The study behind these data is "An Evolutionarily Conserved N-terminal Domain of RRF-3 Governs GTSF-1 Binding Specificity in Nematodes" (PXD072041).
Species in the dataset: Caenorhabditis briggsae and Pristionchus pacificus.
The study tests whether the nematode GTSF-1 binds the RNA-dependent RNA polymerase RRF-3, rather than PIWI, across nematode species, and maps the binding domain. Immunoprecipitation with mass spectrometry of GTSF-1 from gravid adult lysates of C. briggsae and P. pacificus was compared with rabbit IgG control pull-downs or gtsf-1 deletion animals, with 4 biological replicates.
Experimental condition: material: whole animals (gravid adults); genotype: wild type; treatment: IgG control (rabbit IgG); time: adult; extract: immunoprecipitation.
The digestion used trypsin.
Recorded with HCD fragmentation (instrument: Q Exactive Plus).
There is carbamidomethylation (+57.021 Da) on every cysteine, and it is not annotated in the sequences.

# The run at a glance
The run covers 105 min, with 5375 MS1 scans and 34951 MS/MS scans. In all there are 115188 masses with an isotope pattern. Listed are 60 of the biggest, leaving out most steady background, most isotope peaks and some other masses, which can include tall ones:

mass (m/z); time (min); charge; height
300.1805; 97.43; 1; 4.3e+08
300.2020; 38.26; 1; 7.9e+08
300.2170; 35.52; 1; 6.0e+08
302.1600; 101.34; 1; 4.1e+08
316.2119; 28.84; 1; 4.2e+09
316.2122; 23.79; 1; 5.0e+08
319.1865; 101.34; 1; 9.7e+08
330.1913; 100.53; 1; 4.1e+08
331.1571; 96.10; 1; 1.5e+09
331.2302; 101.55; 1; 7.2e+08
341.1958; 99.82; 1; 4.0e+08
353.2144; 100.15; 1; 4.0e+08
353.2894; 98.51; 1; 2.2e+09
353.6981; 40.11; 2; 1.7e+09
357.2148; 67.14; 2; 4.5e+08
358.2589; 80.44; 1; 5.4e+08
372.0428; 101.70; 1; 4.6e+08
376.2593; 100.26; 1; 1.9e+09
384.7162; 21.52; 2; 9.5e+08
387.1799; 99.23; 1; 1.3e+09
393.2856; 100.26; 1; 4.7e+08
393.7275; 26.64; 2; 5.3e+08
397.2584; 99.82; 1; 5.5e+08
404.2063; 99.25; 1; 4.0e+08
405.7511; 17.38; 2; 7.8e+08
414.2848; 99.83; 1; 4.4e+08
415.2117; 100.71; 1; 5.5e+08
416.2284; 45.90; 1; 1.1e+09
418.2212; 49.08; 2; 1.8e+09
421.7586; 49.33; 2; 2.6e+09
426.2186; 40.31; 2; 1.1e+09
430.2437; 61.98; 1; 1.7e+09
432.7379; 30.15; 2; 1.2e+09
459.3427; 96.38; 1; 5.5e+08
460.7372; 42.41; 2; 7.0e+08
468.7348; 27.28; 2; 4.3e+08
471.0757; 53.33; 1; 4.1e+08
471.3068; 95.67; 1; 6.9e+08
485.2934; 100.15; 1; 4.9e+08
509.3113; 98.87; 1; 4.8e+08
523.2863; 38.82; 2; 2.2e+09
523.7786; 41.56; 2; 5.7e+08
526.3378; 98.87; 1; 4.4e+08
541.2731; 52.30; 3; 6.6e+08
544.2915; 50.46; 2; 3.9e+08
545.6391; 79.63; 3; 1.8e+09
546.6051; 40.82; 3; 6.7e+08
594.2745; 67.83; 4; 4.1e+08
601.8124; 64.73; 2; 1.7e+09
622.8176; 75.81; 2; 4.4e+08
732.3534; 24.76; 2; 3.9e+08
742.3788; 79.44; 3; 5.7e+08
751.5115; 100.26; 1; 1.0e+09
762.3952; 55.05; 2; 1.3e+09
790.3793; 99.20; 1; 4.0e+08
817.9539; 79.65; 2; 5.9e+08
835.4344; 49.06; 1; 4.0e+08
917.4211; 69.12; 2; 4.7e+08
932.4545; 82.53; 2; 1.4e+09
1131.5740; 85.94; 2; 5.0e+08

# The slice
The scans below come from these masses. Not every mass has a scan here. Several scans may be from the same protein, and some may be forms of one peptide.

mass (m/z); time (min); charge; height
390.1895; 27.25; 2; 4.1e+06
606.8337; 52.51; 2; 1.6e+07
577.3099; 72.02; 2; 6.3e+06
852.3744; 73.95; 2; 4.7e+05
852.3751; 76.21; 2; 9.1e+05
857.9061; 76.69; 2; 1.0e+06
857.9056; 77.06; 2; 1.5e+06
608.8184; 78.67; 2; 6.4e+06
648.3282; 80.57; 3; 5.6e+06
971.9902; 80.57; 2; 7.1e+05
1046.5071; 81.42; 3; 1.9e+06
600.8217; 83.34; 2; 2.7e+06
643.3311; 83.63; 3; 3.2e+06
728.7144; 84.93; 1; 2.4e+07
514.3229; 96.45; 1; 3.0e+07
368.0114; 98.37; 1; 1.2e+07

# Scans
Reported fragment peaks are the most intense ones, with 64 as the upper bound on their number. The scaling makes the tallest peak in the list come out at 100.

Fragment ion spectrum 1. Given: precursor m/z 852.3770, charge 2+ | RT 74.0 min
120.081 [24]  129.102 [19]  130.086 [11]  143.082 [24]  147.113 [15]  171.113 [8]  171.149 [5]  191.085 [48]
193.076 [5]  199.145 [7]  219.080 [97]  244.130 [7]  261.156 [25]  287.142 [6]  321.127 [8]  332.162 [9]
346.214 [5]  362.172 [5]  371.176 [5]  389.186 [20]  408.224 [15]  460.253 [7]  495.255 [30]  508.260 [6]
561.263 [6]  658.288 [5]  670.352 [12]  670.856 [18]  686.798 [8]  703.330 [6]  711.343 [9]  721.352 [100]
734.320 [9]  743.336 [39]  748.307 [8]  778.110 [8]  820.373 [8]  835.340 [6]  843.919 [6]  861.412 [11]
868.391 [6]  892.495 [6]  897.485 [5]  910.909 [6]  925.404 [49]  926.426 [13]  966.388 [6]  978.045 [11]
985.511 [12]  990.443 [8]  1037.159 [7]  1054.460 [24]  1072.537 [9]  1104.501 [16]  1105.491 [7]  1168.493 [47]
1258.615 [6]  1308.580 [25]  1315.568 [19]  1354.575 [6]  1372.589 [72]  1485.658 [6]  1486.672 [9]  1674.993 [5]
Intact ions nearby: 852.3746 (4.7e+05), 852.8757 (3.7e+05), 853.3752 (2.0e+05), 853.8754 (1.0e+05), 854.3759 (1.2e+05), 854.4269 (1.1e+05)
Labelled peaks:
- y1 +K, 147.113
- y2 +N, 261.156
- y3 +F, 408.224
- y4 +S, 495.255
- y6 +PE, 721.352
- y7 +M(ox), 868.391
- y8 +G, 925.404
- y9 +E, 1054.460
- y10 +N, 1168.493
- y11 +F, 1315.568
- y11^2, 658.288
- y12 +G, 1372.589
- y12^2, 686.798
- y13 +I, 1485.658
- y13^2, 743.336
- b2 +SM, 219.080
- b3 +I, 332.162
- b4 +G, 389.186
- y1-H2O, 129.102
- y1-NH3, 130.086
- y2-NH3, 244.130
- y6-H2O, 703.330
- y8-CH4SO, 861.412
- y10-CH4SO, 1104.501
- y12-CH4SO, 1308.580
- y12-H2O, 1354.575
- y13-CH4SO^2, 711.343
- y13-H2O^2, 734.320
- b4-H2O, 371.176
- b9-NH3, 966.388
- a2, 191.085
- parent-CH4SO^2, 820.373
- internal-IG, 171.113
- immonium F, 120.081
- y13 isotope, 1486.672
What it could be:
* SMIGFNEGM(ox)PESFNK	secure, 99%
From: Uncharacterized protein (WBGene00104946, A0A8R1YFW3, Pristionchus pacificus)

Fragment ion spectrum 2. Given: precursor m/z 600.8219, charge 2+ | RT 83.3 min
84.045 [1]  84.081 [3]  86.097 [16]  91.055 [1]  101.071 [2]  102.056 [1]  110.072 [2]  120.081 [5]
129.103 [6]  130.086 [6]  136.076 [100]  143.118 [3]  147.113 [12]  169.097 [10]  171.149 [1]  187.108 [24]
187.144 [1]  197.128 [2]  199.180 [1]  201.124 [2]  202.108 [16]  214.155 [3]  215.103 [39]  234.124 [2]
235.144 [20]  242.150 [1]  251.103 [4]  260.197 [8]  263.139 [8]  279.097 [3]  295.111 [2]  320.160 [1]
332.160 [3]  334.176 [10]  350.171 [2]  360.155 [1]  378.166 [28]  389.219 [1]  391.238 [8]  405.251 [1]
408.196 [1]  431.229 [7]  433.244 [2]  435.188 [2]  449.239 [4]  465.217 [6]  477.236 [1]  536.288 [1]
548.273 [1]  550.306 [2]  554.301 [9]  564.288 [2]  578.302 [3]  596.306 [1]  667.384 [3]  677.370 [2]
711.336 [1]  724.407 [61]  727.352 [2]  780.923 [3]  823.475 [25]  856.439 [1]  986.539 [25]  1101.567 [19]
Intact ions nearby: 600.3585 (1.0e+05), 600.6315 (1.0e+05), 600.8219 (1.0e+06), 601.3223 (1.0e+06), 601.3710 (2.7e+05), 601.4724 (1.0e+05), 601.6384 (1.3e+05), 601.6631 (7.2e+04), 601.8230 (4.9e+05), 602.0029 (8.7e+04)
Labelled peaks:
- y1 +K, 147.113
- y2 +I, 260.197
- y3 +M, 391.238
- y4 +Y, 554.301
- y5 +L, 667.384
- y6 +G, 724.407
- y7 +V, 823.475
- y8 +Y, 986.539
- y9 +D, 1101.567
- b2 +VD, 215.103
- b3 +Y, 378.166
- b4 +V, 477.236
- y1-H2O, 129.103
- y1-NH3, 130.086
- y4-H2O, 536.288
- b3-H2O, 360.155
- a2, 187.108
- a3, 350.171
- a4, 449.239
- internal-YV-CO, 235.144
- internal-DY-CO, 251.103
- internal-YV, 263.139
- internal-DY, 279.097
- internal-YM, 295.111
- internal-YVG, 320.160
- internal-GLY, 334.176
- internal-LYM, 408.196
- internal-YVGL, 433.244
- internal-DYVG, 435.188
- internal-GLYM, 465.217
- immonium K-NH3, 84.081
- immonium L/I, 86.097
- immonium Y, 136.076
What it could be:
* VDYVGLYMIK	secure, 99%
From: Uncharacterized protein (WBGene00104946, A0A8R1YFW3, Pristionchus pacificus)

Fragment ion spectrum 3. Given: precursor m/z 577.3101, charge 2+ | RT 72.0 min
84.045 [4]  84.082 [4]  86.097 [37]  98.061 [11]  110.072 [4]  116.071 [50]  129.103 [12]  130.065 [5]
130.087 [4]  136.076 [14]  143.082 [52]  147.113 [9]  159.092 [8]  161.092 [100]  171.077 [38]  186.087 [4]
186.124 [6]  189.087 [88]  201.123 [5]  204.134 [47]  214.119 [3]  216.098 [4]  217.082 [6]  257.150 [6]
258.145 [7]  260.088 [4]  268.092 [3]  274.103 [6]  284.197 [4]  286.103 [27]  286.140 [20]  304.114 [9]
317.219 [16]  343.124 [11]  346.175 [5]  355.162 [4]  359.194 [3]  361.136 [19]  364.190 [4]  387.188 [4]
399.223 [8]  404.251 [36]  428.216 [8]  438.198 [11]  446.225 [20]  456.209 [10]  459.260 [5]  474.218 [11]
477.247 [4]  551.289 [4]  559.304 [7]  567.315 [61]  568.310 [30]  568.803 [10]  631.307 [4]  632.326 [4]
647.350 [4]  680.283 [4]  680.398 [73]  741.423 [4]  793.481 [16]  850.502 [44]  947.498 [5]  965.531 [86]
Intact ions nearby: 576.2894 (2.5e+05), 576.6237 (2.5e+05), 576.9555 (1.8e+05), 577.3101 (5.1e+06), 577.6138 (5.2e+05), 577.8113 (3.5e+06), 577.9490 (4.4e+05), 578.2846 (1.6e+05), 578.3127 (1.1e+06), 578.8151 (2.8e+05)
Labelled peaks:
- y1 +K, 147.113
- y2 +G, 204.134
- y3 +I, 317.219
- y4 +S, 404.251
- y5 +Y, 567.315
- y6 +I, 680.398
- y7 +L, 793.481
- y8 +G, 850.502
- y9 +D, 965.531
- b2 +ST, 189.087
- b3 +D, 304.114
- b4 +G, 361.136
- b5 +L, 474.218
- y1-H2O, 129.103
- y1-NH3, 130.087
- y2-H2O, 186.124
- b2-H2O, 171.077
- b3-H2O, 286.103
- b4-H2O, 343.124
- b5-H2O, 456.209
- a2, 161.092
- a5, 446.225
- internal-SI, 201.123
- internal-TD, 217.082
- internal-SIG, 258.145
- internal-TDG, 274.103
- internal-GLI, 284.197
- internal-DGL, 286.140
- internal-TDGL, 387.188
- internal-DGLI, 399.223
- immonium K-NH3, 84.082
- immonium L/I, 86.097
- immonium Y, 136.076
What it could be:
* STDGLIYSIGK	secure, 99%
From: Uncharacterized protein (WBGene00104946, A0A8R1YFW3, Pristionchus pacificus)

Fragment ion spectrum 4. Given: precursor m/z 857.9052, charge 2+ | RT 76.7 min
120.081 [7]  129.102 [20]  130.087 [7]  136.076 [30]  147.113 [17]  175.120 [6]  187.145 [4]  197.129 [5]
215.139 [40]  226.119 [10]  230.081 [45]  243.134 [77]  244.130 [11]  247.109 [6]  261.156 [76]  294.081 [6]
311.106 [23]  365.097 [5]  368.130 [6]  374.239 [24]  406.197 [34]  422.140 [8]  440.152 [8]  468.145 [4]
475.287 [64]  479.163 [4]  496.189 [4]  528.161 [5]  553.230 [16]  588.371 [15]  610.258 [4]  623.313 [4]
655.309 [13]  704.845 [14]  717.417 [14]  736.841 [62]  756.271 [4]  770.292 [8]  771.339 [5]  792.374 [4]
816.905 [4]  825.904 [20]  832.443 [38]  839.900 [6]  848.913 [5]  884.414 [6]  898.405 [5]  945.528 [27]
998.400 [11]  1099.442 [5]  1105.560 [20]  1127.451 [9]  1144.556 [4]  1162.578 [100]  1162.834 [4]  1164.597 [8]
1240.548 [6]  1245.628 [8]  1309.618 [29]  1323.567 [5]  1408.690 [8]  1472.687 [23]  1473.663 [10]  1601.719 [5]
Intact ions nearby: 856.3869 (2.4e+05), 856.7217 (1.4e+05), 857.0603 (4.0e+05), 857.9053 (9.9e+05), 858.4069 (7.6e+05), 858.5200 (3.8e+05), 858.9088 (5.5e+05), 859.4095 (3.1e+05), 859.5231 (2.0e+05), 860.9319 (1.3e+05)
Labelled peaks:
- y1 +K, 147.113
- y2 +N, 261.156
- y3 +I, 374.239
- y4 +T, 475.287
- y5 +I, 588.371
- y6 +E, 717.417
- y7 +D, 832.443
- y8 +I, 945.528
- y9 +C, 1105.560
- y10 +G, 1162.578
- y11 +M(ox), 1309.618
- y11^2, 655.309
- y12 +Y, 1472.687
- y12^2, 736.841
- y13 +E, 1601.719
- b2 +IE, 243.134
- b3 +Y, 406.197
- b4 +M(ox), 553.230
- b5 +G, 610.258
- b6 +C, 770.292
- b8 +ID, 998.400
- b9 +E, 1127.451
- y1-H2O, 129.102
- y1-NH3, 130.087
- y2-NH3, 244.130
- y10-H2O, 1144.556
- y11-CH4SO^2, 623.313
- y12-CH4SO^2, 704.845
- b11-H2O, 1323.567
- a2, 215.139
- a9, 1099.442
- parent-CH4SO^2, 825.904
- internal-YM(ox), 311.106
- internal-M(ox)GC, 365.097
- internal-YM(ox)G, 368.130
- internal-EYM(ox)-H2O, 422.140
- internal-EYM(ox), 440.152
- internal-YM(ox)GC, 528.161
- immonium Y, 136.076
What it could be:
* IEYM(ox)GCIDEITINK	secure, 99%
From: Uncharacterized protein (WBGene00104946, A0A8R1YFW3, Pristionchus pacificus)

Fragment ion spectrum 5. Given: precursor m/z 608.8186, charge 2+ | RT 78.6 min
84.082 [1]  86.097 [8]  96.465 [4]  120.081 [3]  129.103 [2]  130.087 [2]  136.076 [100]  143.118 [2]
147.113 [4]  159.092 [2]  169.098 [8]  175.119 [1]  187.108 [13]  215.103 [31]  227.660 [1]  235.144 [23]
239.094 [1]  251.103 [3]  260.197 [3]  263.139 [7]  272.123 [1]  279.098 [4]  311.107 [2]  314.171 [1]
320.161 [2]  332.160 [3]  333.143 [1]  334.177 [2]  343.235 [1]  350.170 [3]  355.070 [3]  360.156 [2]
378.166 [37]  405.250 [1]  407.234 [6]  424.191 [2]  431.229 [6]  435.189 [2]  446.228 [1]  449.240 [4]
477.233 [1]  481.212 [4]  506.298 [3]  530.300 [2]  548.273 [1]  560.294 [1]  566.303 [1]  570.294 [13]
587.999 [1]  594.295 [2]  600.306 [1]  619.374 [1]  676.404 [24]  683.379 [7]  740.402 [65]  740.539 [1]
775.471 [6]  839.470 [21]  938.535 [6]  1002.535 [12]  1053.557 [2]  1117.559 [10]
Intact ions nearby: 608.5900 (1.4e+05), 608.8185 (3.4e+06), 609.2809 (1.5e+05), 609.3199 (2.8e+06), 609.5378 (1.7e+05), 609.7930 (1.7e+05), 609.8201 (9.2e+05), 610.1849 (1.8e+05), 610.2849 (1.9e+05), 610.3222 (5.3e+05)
Relative to scan 2, this peptide measures about 15.99 Da heavier. The peaks in common include scan 2's b2, b3, b4, y1 and y2. Shifted by that mass: scan 2's y3 to 407.234, y4 to 570.294, y5 to 683.379, y6 to 740.402, y7 to 839.470.
Labelled peaks:
- y1 +K, 147.113
- y2 +I, 260.197
- y3 +M(ox), 407.234
- y4 +Y, 570.294
- y5 +L, 683.379
- y6 +G, 740.402
- y7 +V, 839.470
- y8 +Y, 1002.535
- y9 +D, 1117.559
- b2 +VD, 215.103
- b3 +Y, 378.166
- b4 +V, 477.233
- y1-H2O, 129.103
- y1-NH3, 130.087
- y3-CH4SO, 343.235
- y4-CH4SO, 506.298
- y6-CH4SO, 676.404
- y7-CH4SO, 775.471
- y8-CH4SO, 938.535
- y9-CH4SO, 1053.557
- b3-H2O, 360.156
- a2, 187.108
- a3, 350.170
- a4, 449.240
- parent-NH3^2, 600.306
- internal-YV-CO, 235.144
- internal-DY-CO, 251.103
- internal-YV, 263.139
- internal-DY, 279.098
- internal-YM(ox), 311.107
- internal-YVG, 320.161
- internal-GLY, 334.177
- internal-LYM(ox), 424.191
- internal-DYVG, 435.189
- internal-GLYM(ox), 481.212
- immonium K-NH3, 84.082
- immonium L/I, 86.097
- immonium Y, 136.076
What it could be:
* VDYVGLYM(ox)IK	secure, 99%
From: Uncharacterized protein (WBGene00104946, A0A8R1YFW3, Pristionchus pacificus)

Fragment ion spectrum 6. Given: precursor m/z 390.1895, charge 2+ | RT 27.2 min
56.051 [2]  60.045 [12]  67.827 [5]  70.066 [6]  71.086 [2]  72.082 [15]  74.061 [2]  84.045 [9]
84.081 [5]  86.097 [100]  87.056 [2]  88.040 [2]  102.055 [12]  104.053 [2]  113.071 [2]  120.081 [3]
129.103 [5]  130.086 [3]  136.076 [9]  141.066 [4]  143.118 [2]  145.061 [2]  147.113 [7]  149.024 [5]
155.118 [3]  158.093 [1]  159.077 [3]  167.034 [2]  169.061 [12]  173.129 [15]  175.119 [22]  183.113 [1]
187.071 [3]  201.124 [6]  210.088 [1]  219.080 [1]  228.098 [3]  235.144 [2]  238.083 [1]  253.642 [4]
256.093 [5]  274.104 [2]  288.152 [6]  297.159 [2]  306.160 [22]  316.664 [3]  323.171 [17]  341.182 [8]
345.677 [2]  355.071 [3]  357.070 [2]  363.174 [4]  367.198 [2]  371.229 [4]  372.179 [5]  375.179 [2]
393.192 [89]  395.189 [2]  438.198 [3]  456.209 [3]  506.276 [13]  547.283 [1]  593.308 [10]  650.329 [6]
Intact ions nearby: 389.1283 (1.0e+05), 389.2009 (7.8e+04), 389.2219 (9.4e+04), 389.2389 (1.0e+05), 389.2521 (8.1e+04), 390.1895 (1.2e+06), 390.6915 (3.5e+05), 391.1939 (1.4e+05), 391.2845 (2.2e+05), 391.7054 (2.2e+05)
Labelled peaks:
- y1 +R, 175.119
- y2 +M, 306.160
- y3 +S, 393.192
- y4 +L, 506.276
- y4^2, 253.642
- y5 +S, 593.308
- y5^2, 297.159
- y6 +G, 650.329
- b2 +EG, 187.071
- b3 +S, 274.104
- y1-NH3, 158.093
- y3-H2O, 375.179
- y5-H2O^2, 288.152
- y6-H2O^2, 316.664
- b2-H2O, 169.061
- b3-H2O, 256.093
- b5-H2O, 456.209
- a1, 102.055
- a2, 159.077
- internal-GS, 145.061
- internal-SL-CO, 173.129
- internal-SL-H2O, 183.113
- internal-SL, 201.124
- internal-SM, 219.080
- immonium S, 60.045
- immonium E-H2O, 84.045
- immonium L/I, 86.097
- immonium M, 104.053
What it could be:
* EGSLSMR	secure, 99%
From: Uncharacterized protein (WBGene00104946, A0A8R1YFW3, Pristionchus pacificus)

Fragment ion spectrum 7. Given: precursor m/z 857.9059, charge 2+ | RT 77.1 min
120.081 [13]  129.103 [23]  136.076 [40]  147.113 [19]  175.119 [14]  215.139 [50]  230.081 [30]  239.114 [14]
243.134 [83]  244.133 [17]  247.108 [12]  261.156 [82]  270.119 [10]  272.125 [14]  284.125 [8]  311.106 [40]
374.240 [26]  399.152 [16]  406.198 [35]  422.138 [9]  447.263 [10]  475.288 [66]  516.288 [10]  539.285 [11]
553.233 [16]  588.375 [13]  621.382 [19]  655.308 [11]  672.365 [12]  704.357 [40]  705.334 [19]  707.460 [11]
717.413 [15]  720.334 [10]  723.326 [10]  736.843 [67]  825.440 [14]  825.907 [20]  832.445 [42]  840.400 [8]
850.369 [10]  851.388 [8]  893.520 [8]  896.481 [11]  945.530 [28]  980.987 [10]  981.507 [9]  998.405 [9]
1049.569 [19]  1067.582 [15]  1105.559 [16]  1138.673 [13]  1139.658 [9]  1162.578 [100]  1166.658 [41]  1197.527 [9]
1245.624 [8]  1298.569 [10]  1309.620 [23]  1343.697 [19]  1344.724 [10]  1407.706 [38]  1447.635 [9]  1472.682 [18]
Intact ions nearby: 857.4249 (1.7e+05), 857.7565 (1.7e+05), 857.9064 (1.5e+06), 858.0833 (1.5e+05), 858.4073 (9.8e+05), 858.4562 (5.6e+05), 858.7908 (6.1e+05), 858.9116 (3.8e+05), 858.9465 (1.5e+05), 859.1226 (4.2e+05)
Same precursor as scan 4 and at about the same time. Shared peaks include that scan's y7, y8, y9, y10, y11, y11^2, y12 and y12^2.
Labelled peaks:
- y1 +K, 147.113
- y2 +N, 261.156
- y3 +I, 374.240
- y4 +T, 475.288
- y5 +I, 588.375
- y6 +E, 717.413
- y7 +D, 832.445
- y8 +I, 945.530
- y9 +C, 1105.559
- y10 +G, 1162.578
- y11 +M(ox), 1309.620
- y11^2, 655.308
- y12 +Y, 1472.682
- y12^2, 736.843
- b2 +IE, 243.134
- b3 +Y, 406.198
- b4 +M(ox), 553.233
- b8, 998.405
- y1-H2O, 129.103
- y2-NH3, 244.133
- y11-CH4SO, 1245.624
- a2, 215.139
- parent-CH4SO^2, 825.907
- internal-YM(ox), 311.106
- immonium Y, 136.076
What it could be:
* IEYM(ox)GCIDEITINK	secure, 99%
From: Uncharacterized protein (WBGene00104946, A0A8R1YFW3, Pristionchus pacificus)

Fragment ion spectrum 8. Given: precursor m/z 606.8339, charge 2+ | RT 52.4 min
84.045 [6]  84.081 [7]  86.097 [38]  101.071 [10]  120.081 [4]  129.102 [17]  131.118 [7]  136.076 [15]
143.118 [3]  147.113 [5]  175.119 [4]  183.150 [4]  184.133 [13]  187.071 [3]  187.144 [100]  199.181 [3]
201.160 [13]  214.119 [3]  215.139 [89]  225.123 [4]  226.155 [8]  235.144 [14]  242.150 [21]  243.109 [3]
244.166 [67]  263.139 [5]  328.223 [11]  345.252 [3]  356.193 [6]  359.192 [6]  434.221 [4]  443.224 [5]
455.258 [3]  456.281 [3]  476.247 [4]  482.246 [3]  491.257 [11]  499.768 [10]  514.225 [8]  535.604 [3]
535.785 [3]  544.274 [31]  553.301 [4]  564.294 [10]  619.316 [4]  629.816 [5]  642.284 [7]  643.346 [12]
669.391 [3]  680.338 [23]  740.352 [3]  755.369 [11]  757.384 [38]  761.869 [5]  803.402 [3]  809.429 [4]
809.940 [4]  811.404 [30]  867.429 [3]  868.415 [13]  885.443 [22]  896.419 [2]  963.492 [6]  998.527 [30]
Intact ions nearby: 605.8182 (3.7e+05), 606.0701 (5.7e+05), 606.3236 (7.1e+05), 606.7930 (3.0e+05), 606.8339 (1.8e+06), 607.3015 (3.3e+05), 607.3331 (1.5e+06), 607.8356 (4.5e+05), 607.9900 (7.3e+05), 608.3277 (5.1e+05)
Labelled peaks:
- y1 +K, 147.113
- y2 +P, 244.166
- y3 +D, 359.192
- y5 +GQ, 544.274
- y6 +V, 643.346
- y7 +N, 757.384
- y8 +Q, 885.443
- y8^2, 443.224
- y9 +L, 998.527
- y9^2, 499.768
- b2 +TL, 215.139
- b3 +L, 328.223
- b4 +Q, 456.281
- b6 +NV, 669.391
- y1-H2O, 129.102
- y2-H2O, 226.155
- y7-NH3, 740.352
- y8-H2O, 867.429
- y8-NH3, 868.415
- y8-H2O^2, 434.221
- y9-NH3^2, 491.257
- b5-NH3, 553.301
- a2, 187.144
- internal-NV, 214.119
- internal-LQ, 242.150
- internal-QN, 243.109
- internal-LQN, 356.193
- internal-LQNV, 455.258
- immonium Q-NH3, 84.045
- immonium K-NH3, 84.081
- immonium L/I, 86.097
- immonium Q, 101.071
What it could be:
* TLLQNVGQDPK	secure, 99%
From: Uncharacterized protein (WBGene00104946, A0A8R1YFW3, Pristionchus pacificus)

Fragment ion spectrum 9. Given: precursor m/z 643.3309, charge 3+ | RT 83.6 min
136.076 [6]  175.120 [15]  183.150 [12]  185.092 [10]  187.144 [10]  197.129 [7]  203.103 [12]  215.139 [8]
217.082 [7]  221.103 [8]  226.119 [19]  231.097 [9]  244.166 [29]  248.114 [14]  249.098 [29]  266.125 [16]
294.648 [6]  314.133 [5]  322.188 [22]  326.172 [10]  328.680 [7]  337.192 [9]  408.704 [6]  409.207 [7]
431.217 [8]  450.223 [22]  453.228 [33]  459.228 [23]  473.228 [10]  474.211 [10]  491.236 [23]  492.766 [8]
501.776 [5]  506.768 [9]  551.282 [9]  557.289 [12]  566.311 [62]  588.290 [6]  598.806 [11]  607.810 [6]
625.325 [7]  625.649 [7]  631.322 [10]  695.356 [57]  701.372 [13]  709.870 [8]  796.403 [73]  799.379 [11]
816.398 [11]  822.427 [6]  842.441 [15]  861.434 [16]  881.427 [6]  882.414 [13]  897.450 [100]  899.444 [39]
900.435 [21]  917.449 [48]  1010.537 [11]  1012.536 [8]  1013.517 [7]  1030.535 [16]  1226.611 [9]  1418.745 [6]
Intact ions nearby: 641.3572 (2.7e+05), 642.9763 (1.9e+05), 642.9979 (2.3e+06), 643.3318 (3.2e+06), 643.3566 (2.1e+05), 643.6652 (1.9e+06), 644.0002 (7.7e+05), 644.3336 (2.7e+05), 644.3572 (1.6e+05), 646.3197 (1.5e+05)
Labelled peaks:
- y1 +R, 175.120
- y2 +F, 322.188
- y3 +M, 453.228
- y4 +I, 566.311
- y5 +E, 695.356
- y6 +T, 796.403
- y7 +T, 897.450
- y8 +L, 1010.537
- y10 +DT, 1226.611
- b2 +QH, 266.125
- b4 +PQ, 491.236
- b5 +P, 588.290
- b5^2, 294.648
- b6 +I, 701.372
- b7 +D, 816.398
- b7^2, 408.704
- b8 +T, 917.449
- b8^2, 459.228
- b9 +L, 1030.535
- y12-H2O, 1418.745
- y12-H2O^2, 709.870
- y14-H2O^2, 822.427
- b2-H2O, 248.114
- b2-NH3, 249.098
- b4-H2O, 473.228
- b4-NH3, 474.211
- b7-NH3, 799.379
- b8-H2O, 899.444
- b8-H2O^2, 450.223
- b9-H2O^2, 506.768
- b10-H2O^2, 557.289
- b11-H2O^2, 607.810
- internal-TT-H2O, 185.092
- internal-TL-CO, 187.144
- internal-TL-H2O, 197.129
- internal-TT, 203.103
- internal-TL, 215.139
- internal-DT, 217.082
- internal-PQ, 226.119
- internal-TE, 231.097
- internal-PID, 326.172
- internal-DTLT, 431.217
- internal-PQPID, 551.282
- b7^2 isotope, 409.207
What it could be:
* QHPQPIDTLTTEIMFR via the M+1 peak	secure, 99%
From: Uncharacterized protein (WBGene00104946, A0A8R1YFW3, Pristionchus pacificus)

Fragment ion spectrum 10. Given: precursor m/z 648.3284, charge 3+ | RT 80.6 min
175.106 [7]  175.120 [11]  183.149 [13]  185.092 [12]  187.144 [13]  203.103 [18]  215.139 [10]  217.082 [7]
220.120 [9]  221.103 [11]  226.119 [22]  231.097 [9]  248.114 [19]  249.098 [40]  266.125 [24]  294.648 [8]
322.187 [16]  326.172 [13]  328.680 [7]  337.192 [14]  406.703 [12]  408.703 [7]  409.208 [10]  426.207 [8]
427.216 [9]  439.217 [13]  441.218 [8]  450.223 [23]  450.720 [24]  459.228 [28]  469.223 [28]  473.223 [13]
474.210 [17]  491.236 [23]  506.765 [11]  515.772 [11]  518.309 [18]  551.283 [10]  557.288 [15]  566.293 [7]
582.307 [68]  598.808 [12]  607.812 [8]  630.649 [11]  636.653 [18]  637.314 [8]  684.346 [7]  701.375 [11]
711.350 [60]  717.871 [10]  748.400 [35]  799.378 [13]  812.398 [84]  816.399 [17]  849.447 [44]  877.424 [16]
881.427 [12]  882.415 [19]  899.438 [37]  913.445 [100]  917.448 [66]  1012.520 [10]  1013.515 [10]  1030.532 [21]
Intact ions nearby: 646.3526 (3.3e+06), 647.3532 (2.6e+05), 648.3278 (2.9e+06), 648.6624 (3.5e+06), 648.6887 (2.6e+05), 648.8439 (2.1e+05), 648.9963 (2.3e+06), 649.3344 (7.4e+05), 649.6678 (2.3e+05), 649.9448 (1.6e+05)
Labelled peaks:
- y1 +R, 175.120
- y2 +F, 322.187
- y3 +M(ox), 469.223
- y4 +I, 582.307
- y5 +E, 711.350
- y6 +T, 812.398
- y6^2, 406.703
- y7 +T, 913.445
- b2 +QH, 266.125
- b4 +PQ, 491.236
- b5^2 +P, 294.648
- b6 +I, 701.375
- b7 +D, 816.399
- b7^2, 408.703
- b8 +T, 917.448
- b8^2, 459.228
- b9 +L, 1030.532
- b9^2, 515.772
- b10^2 +T, 566.293
- y4-CH4SO, 518.309
- y6-CH4SO, 748.400
- y7-CH4SO, 849.447
- y12-H2O^2, 717.871
- b2-H2O, 248.114
- b2-NH3, 249.098
- b4-H2O, 473.223
- b4-NH3, 474.210
- b6-NH3, 684.346
- b7-NH3, 799.378
- b8-H2O, 899.438
- b8-H2O^2, 450.223
- b9-H2O, 1012.520
- b9-NH3, 1013.515
- b9-H2O^2, 506.765
- b10-H2O^2, 557.288
- b11-H2O^2, 607.812
- internal-TT-H2O, 185.092
- internal-TL-CO, 187.144
- internal-TT, 203.103
- internal-TL, 215.139
- internal-DT, 217.082
- internal-PQ, 226.119
- internal-TE, 231.097
- internal-PID, 326.172
- internal-PIDT, 427.216
- internal-PQPID, 551.283
What it could be:
* QHPQPIDTLTTEIM(ox)FR	secure, 99%
From: Uncharacterized protein (WBGene00104946, A0A8R1YFW3, Pristionchus pacificus)

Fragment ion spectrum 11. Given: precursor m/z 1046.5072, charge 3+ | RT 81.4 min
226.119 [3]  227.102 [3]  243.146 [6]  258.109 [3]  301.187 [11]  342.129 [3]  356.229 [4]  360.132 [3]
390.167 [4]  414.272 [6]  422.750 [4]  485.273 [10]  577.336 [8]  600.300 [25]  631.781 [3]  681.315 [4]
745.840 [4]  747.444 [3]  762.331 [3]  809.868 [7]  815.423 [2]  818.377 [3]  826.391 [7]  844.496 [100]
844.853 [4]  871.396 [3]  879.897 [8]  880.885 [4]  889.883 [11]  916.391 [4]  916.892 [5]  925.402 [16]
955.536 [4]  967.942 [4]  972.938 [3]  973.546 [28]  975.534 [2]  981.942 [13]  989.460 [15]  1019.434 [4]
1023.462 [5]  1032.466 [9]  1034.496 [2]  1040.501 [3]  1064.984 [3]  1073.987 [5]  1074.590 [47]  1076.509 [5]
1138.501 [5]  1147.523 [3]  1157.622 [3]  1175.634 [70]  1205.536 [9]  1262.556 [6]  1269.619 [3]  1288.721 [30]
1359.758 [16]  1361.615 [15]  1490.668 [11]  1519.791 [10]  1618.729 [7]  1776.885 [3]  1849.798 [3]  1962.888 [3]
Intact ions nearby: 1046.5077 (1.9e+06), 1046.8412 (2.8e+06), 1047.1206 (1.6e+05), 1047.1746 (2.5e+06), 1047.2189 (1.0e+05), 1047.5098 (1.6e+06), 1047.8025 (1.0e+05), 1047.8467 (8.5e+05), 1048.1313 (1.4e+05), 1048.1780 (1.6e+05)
Labelled peaks:
- y3 +GPK, 301.187
- y4 +L, 414.272
- y5 +Y, 577.336
- y7 +GL, 747.444
- y8 +P, 844.496
- y8^2, 422.750
- y9 +E, 973.546
- y10 +T, 1074.590
- y11 +T, 1175.634
- y12 +L, 1288.721
- y13 +A, 1359.758
- y14 +C, 1519.791
- y16 +EQ, 1776.885
- y23^2, 1269.619
- b2 +NK, 243.146
- b3 +L, 356.229
- b4 +E, 485.273
- b5 +D, 600.300
- b7 +PE, 826.391
- b8 +Y, 989.460
- b10 +SE, 1205.536
- b11 +G, 1262.556
- b11^2, 631.781
- b12 +V, 1361.615
- b12^2, 681.315
- b13 +E, 1490.668
- b13^2, 745.840
- b14 +Q, 1618.729
- b14^2, 809.868
- b15^2 +C, 889.883
- b16 +A, 1849.798
- b16^2, 925.402
- b17 +L, 1962.888
- b17^2, 981.942
- b18^2 +T, 1032.466
- b20^2 +TE, 1147.523
- y9-H2O, 955.536
- y11-H2O, 1157.622
- y15-H2O^2, 815.423
- b2-NH3, 226.119
- b15-H2O^2, 880.885
- b16-H2O^2, 916.391
- b16-NH3^2, 916.892
- b17-H2O^2, 972.938
- b18-H2O^2, 1023.462
- b19-H2O^2, 1073.987
- b20-H2O^2, 1138.501
- parent-H2O^3, 1040.501
- internal-PE, 227.102
- internal-EQ, 258.109
- internal-EDP, 342.129
- internal-QCA, 360.132
- internal-PEY, 390.167
What it could be:
* NKLEDPEYSEGVEQCALTTEPGLYLGPK	secure, 99%
From: Uncharacterized protein (WBGene00104946, A0A8R1YFW3, Pristionchus pacificus)

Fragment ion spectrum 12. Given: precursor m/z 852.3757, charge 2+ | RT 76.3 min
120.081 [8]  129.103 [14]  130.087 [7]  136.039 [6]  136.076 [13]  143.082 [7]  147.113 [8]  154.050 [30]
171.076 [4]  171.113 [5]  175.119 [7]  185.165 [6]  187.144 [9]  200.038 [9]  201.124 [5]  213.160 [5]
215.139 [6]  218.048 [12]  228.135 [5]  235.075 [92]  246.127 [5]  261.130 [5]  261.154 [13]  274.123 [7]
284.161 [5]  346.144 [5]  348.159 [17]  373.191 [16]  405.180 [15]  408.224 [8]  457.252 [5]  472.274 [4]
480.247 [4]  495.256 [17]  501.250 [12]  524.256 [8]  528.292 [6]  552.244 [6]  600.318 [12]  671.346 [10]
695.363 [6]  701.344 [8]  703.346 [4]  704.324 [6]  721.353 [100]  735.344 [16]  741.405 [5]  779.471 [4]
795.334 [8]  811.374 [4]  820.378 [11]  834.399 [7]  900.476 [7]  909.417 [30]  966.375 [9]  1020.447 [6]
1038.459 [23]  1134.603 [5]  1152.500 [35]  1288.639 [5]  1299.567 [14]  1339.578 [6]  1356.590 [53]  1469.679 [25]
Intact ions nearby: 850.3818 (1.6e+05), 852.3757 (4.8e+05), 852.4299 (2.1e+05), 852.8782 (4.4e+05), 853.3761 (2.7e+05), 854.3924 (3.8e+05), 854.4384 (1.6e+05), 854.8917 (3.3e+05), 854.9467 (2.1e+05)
Same precursor as scan 1, but 2 min later. A modification may sit on another residue here, which would move the fragments between the two sites. The peaks in common include that scan's y1, y2, y3, y4 and y6.
Labelled peaks:
- y1 +K, 147.113
- y2 +N, 261.154
- y3 +F, 408.224
- y4 +S, 495.256
- y6 +PE, 721.353
- y8 +GM, 909.417
- y9 +E, 1038.459
- y10 +N, 1152.500
- y11 +F, 1299.567
- y12 +G, 1356.590
- y13 +I, 1469.679
- y13^2, 735.344
- b2 +SM(ox), 235.075
- b3 +I, 348.159
- b4 +G, 405.180
- b5 +F, 552.244
- b7 +NE, 795.334
- y1-H2O, 129.103
- y1-NH3, 130.087
- y6-H2O, 703.346
- y6-NH3, 704.324
- y9-H2O, 1020.447
- b2-CH4SO, 171.076
- b3-CH4SO, 284.161
- b9-NH3, 966.375
- a5, 524.256
- parent-CH4SO^2, 820.378
- internal-IG, 171.113
- immonium F, 120.081
What it could be:
* SM(ox)IGFNEGMPESFNK	secure, 99%
From: Uncharacterized protein (WBGene00104946, A0A8R1YFW3, Pristionchus pacificus)

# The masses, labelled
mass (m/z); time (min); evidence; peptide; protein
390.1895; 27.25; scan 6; EGSLSMR; Uncharacterized protein (A0A8R1YFW3)
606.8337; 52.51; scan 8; TLLQNVGQDPK; Uncharacterized protein (A0A8R1YFW3)
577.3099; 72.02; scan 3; STDGLIYSIGK; Uncharacterized protein (A0A8R1YFW3)
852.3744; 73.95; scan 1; SMIGFNEGM(ox)PESFNK; Uncharacterized protein (A0A8R1YFW3)
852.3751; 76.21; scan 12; SM(ox)IGFNEGMPESFNK; Uncharacterized protein (A0A8R1YFW3)
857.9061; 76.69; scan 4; IEYM(ox)GCIDEITINK; Uncharacterized protein (A0A8R1YFW3)
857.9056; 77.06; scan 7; IEYM(ox)GCIDEITINK; Uncharacterized protein (A0A8R1YFW3)
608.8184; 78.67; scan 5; VDYVGLYM(ox)IK; Uncharacterized protein (A0A8R1YFW3)
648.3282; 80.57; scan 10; QHPQPIDTLTTEIM(ox)FR; Uncharacterized protein (A0A8R1YFW3)
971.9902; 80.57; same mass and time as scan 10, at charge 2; QHPQPIDTLTTEIM(ox)FR; Uncharacterized protein (A0A8R1YFW3)
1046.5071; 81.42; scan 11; NKLEDPEYSEGVEQCALTTEPGLYLGPK; Uncharacterized protein (A0A8R1YFW3)
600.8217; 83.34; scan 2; VDYVGLYMIK; Uncharacterized protein (A0A8R1YFW3)
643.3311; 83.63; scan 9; QHPQPIDTLTTEIMFR via the M+1 peak; Uncharacterized protein (A0A8R1YFW3)
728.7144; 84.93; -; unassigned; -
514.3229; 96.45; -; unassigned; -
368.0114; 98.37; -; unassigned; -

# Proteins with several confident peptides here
- Scans 1, 2, 3, 4, 5, 6, 7, 8, 9, 10, 11 and 12: 8 peptides of Uncharacterized protein (WBGene00104946, A0A8R1YFW3, Pristionchus pacificus). These scans cover residues 3317-3338, 3442-3452, 3457-3498, 3505-3520 and 3523-3543 of its 3682 residues.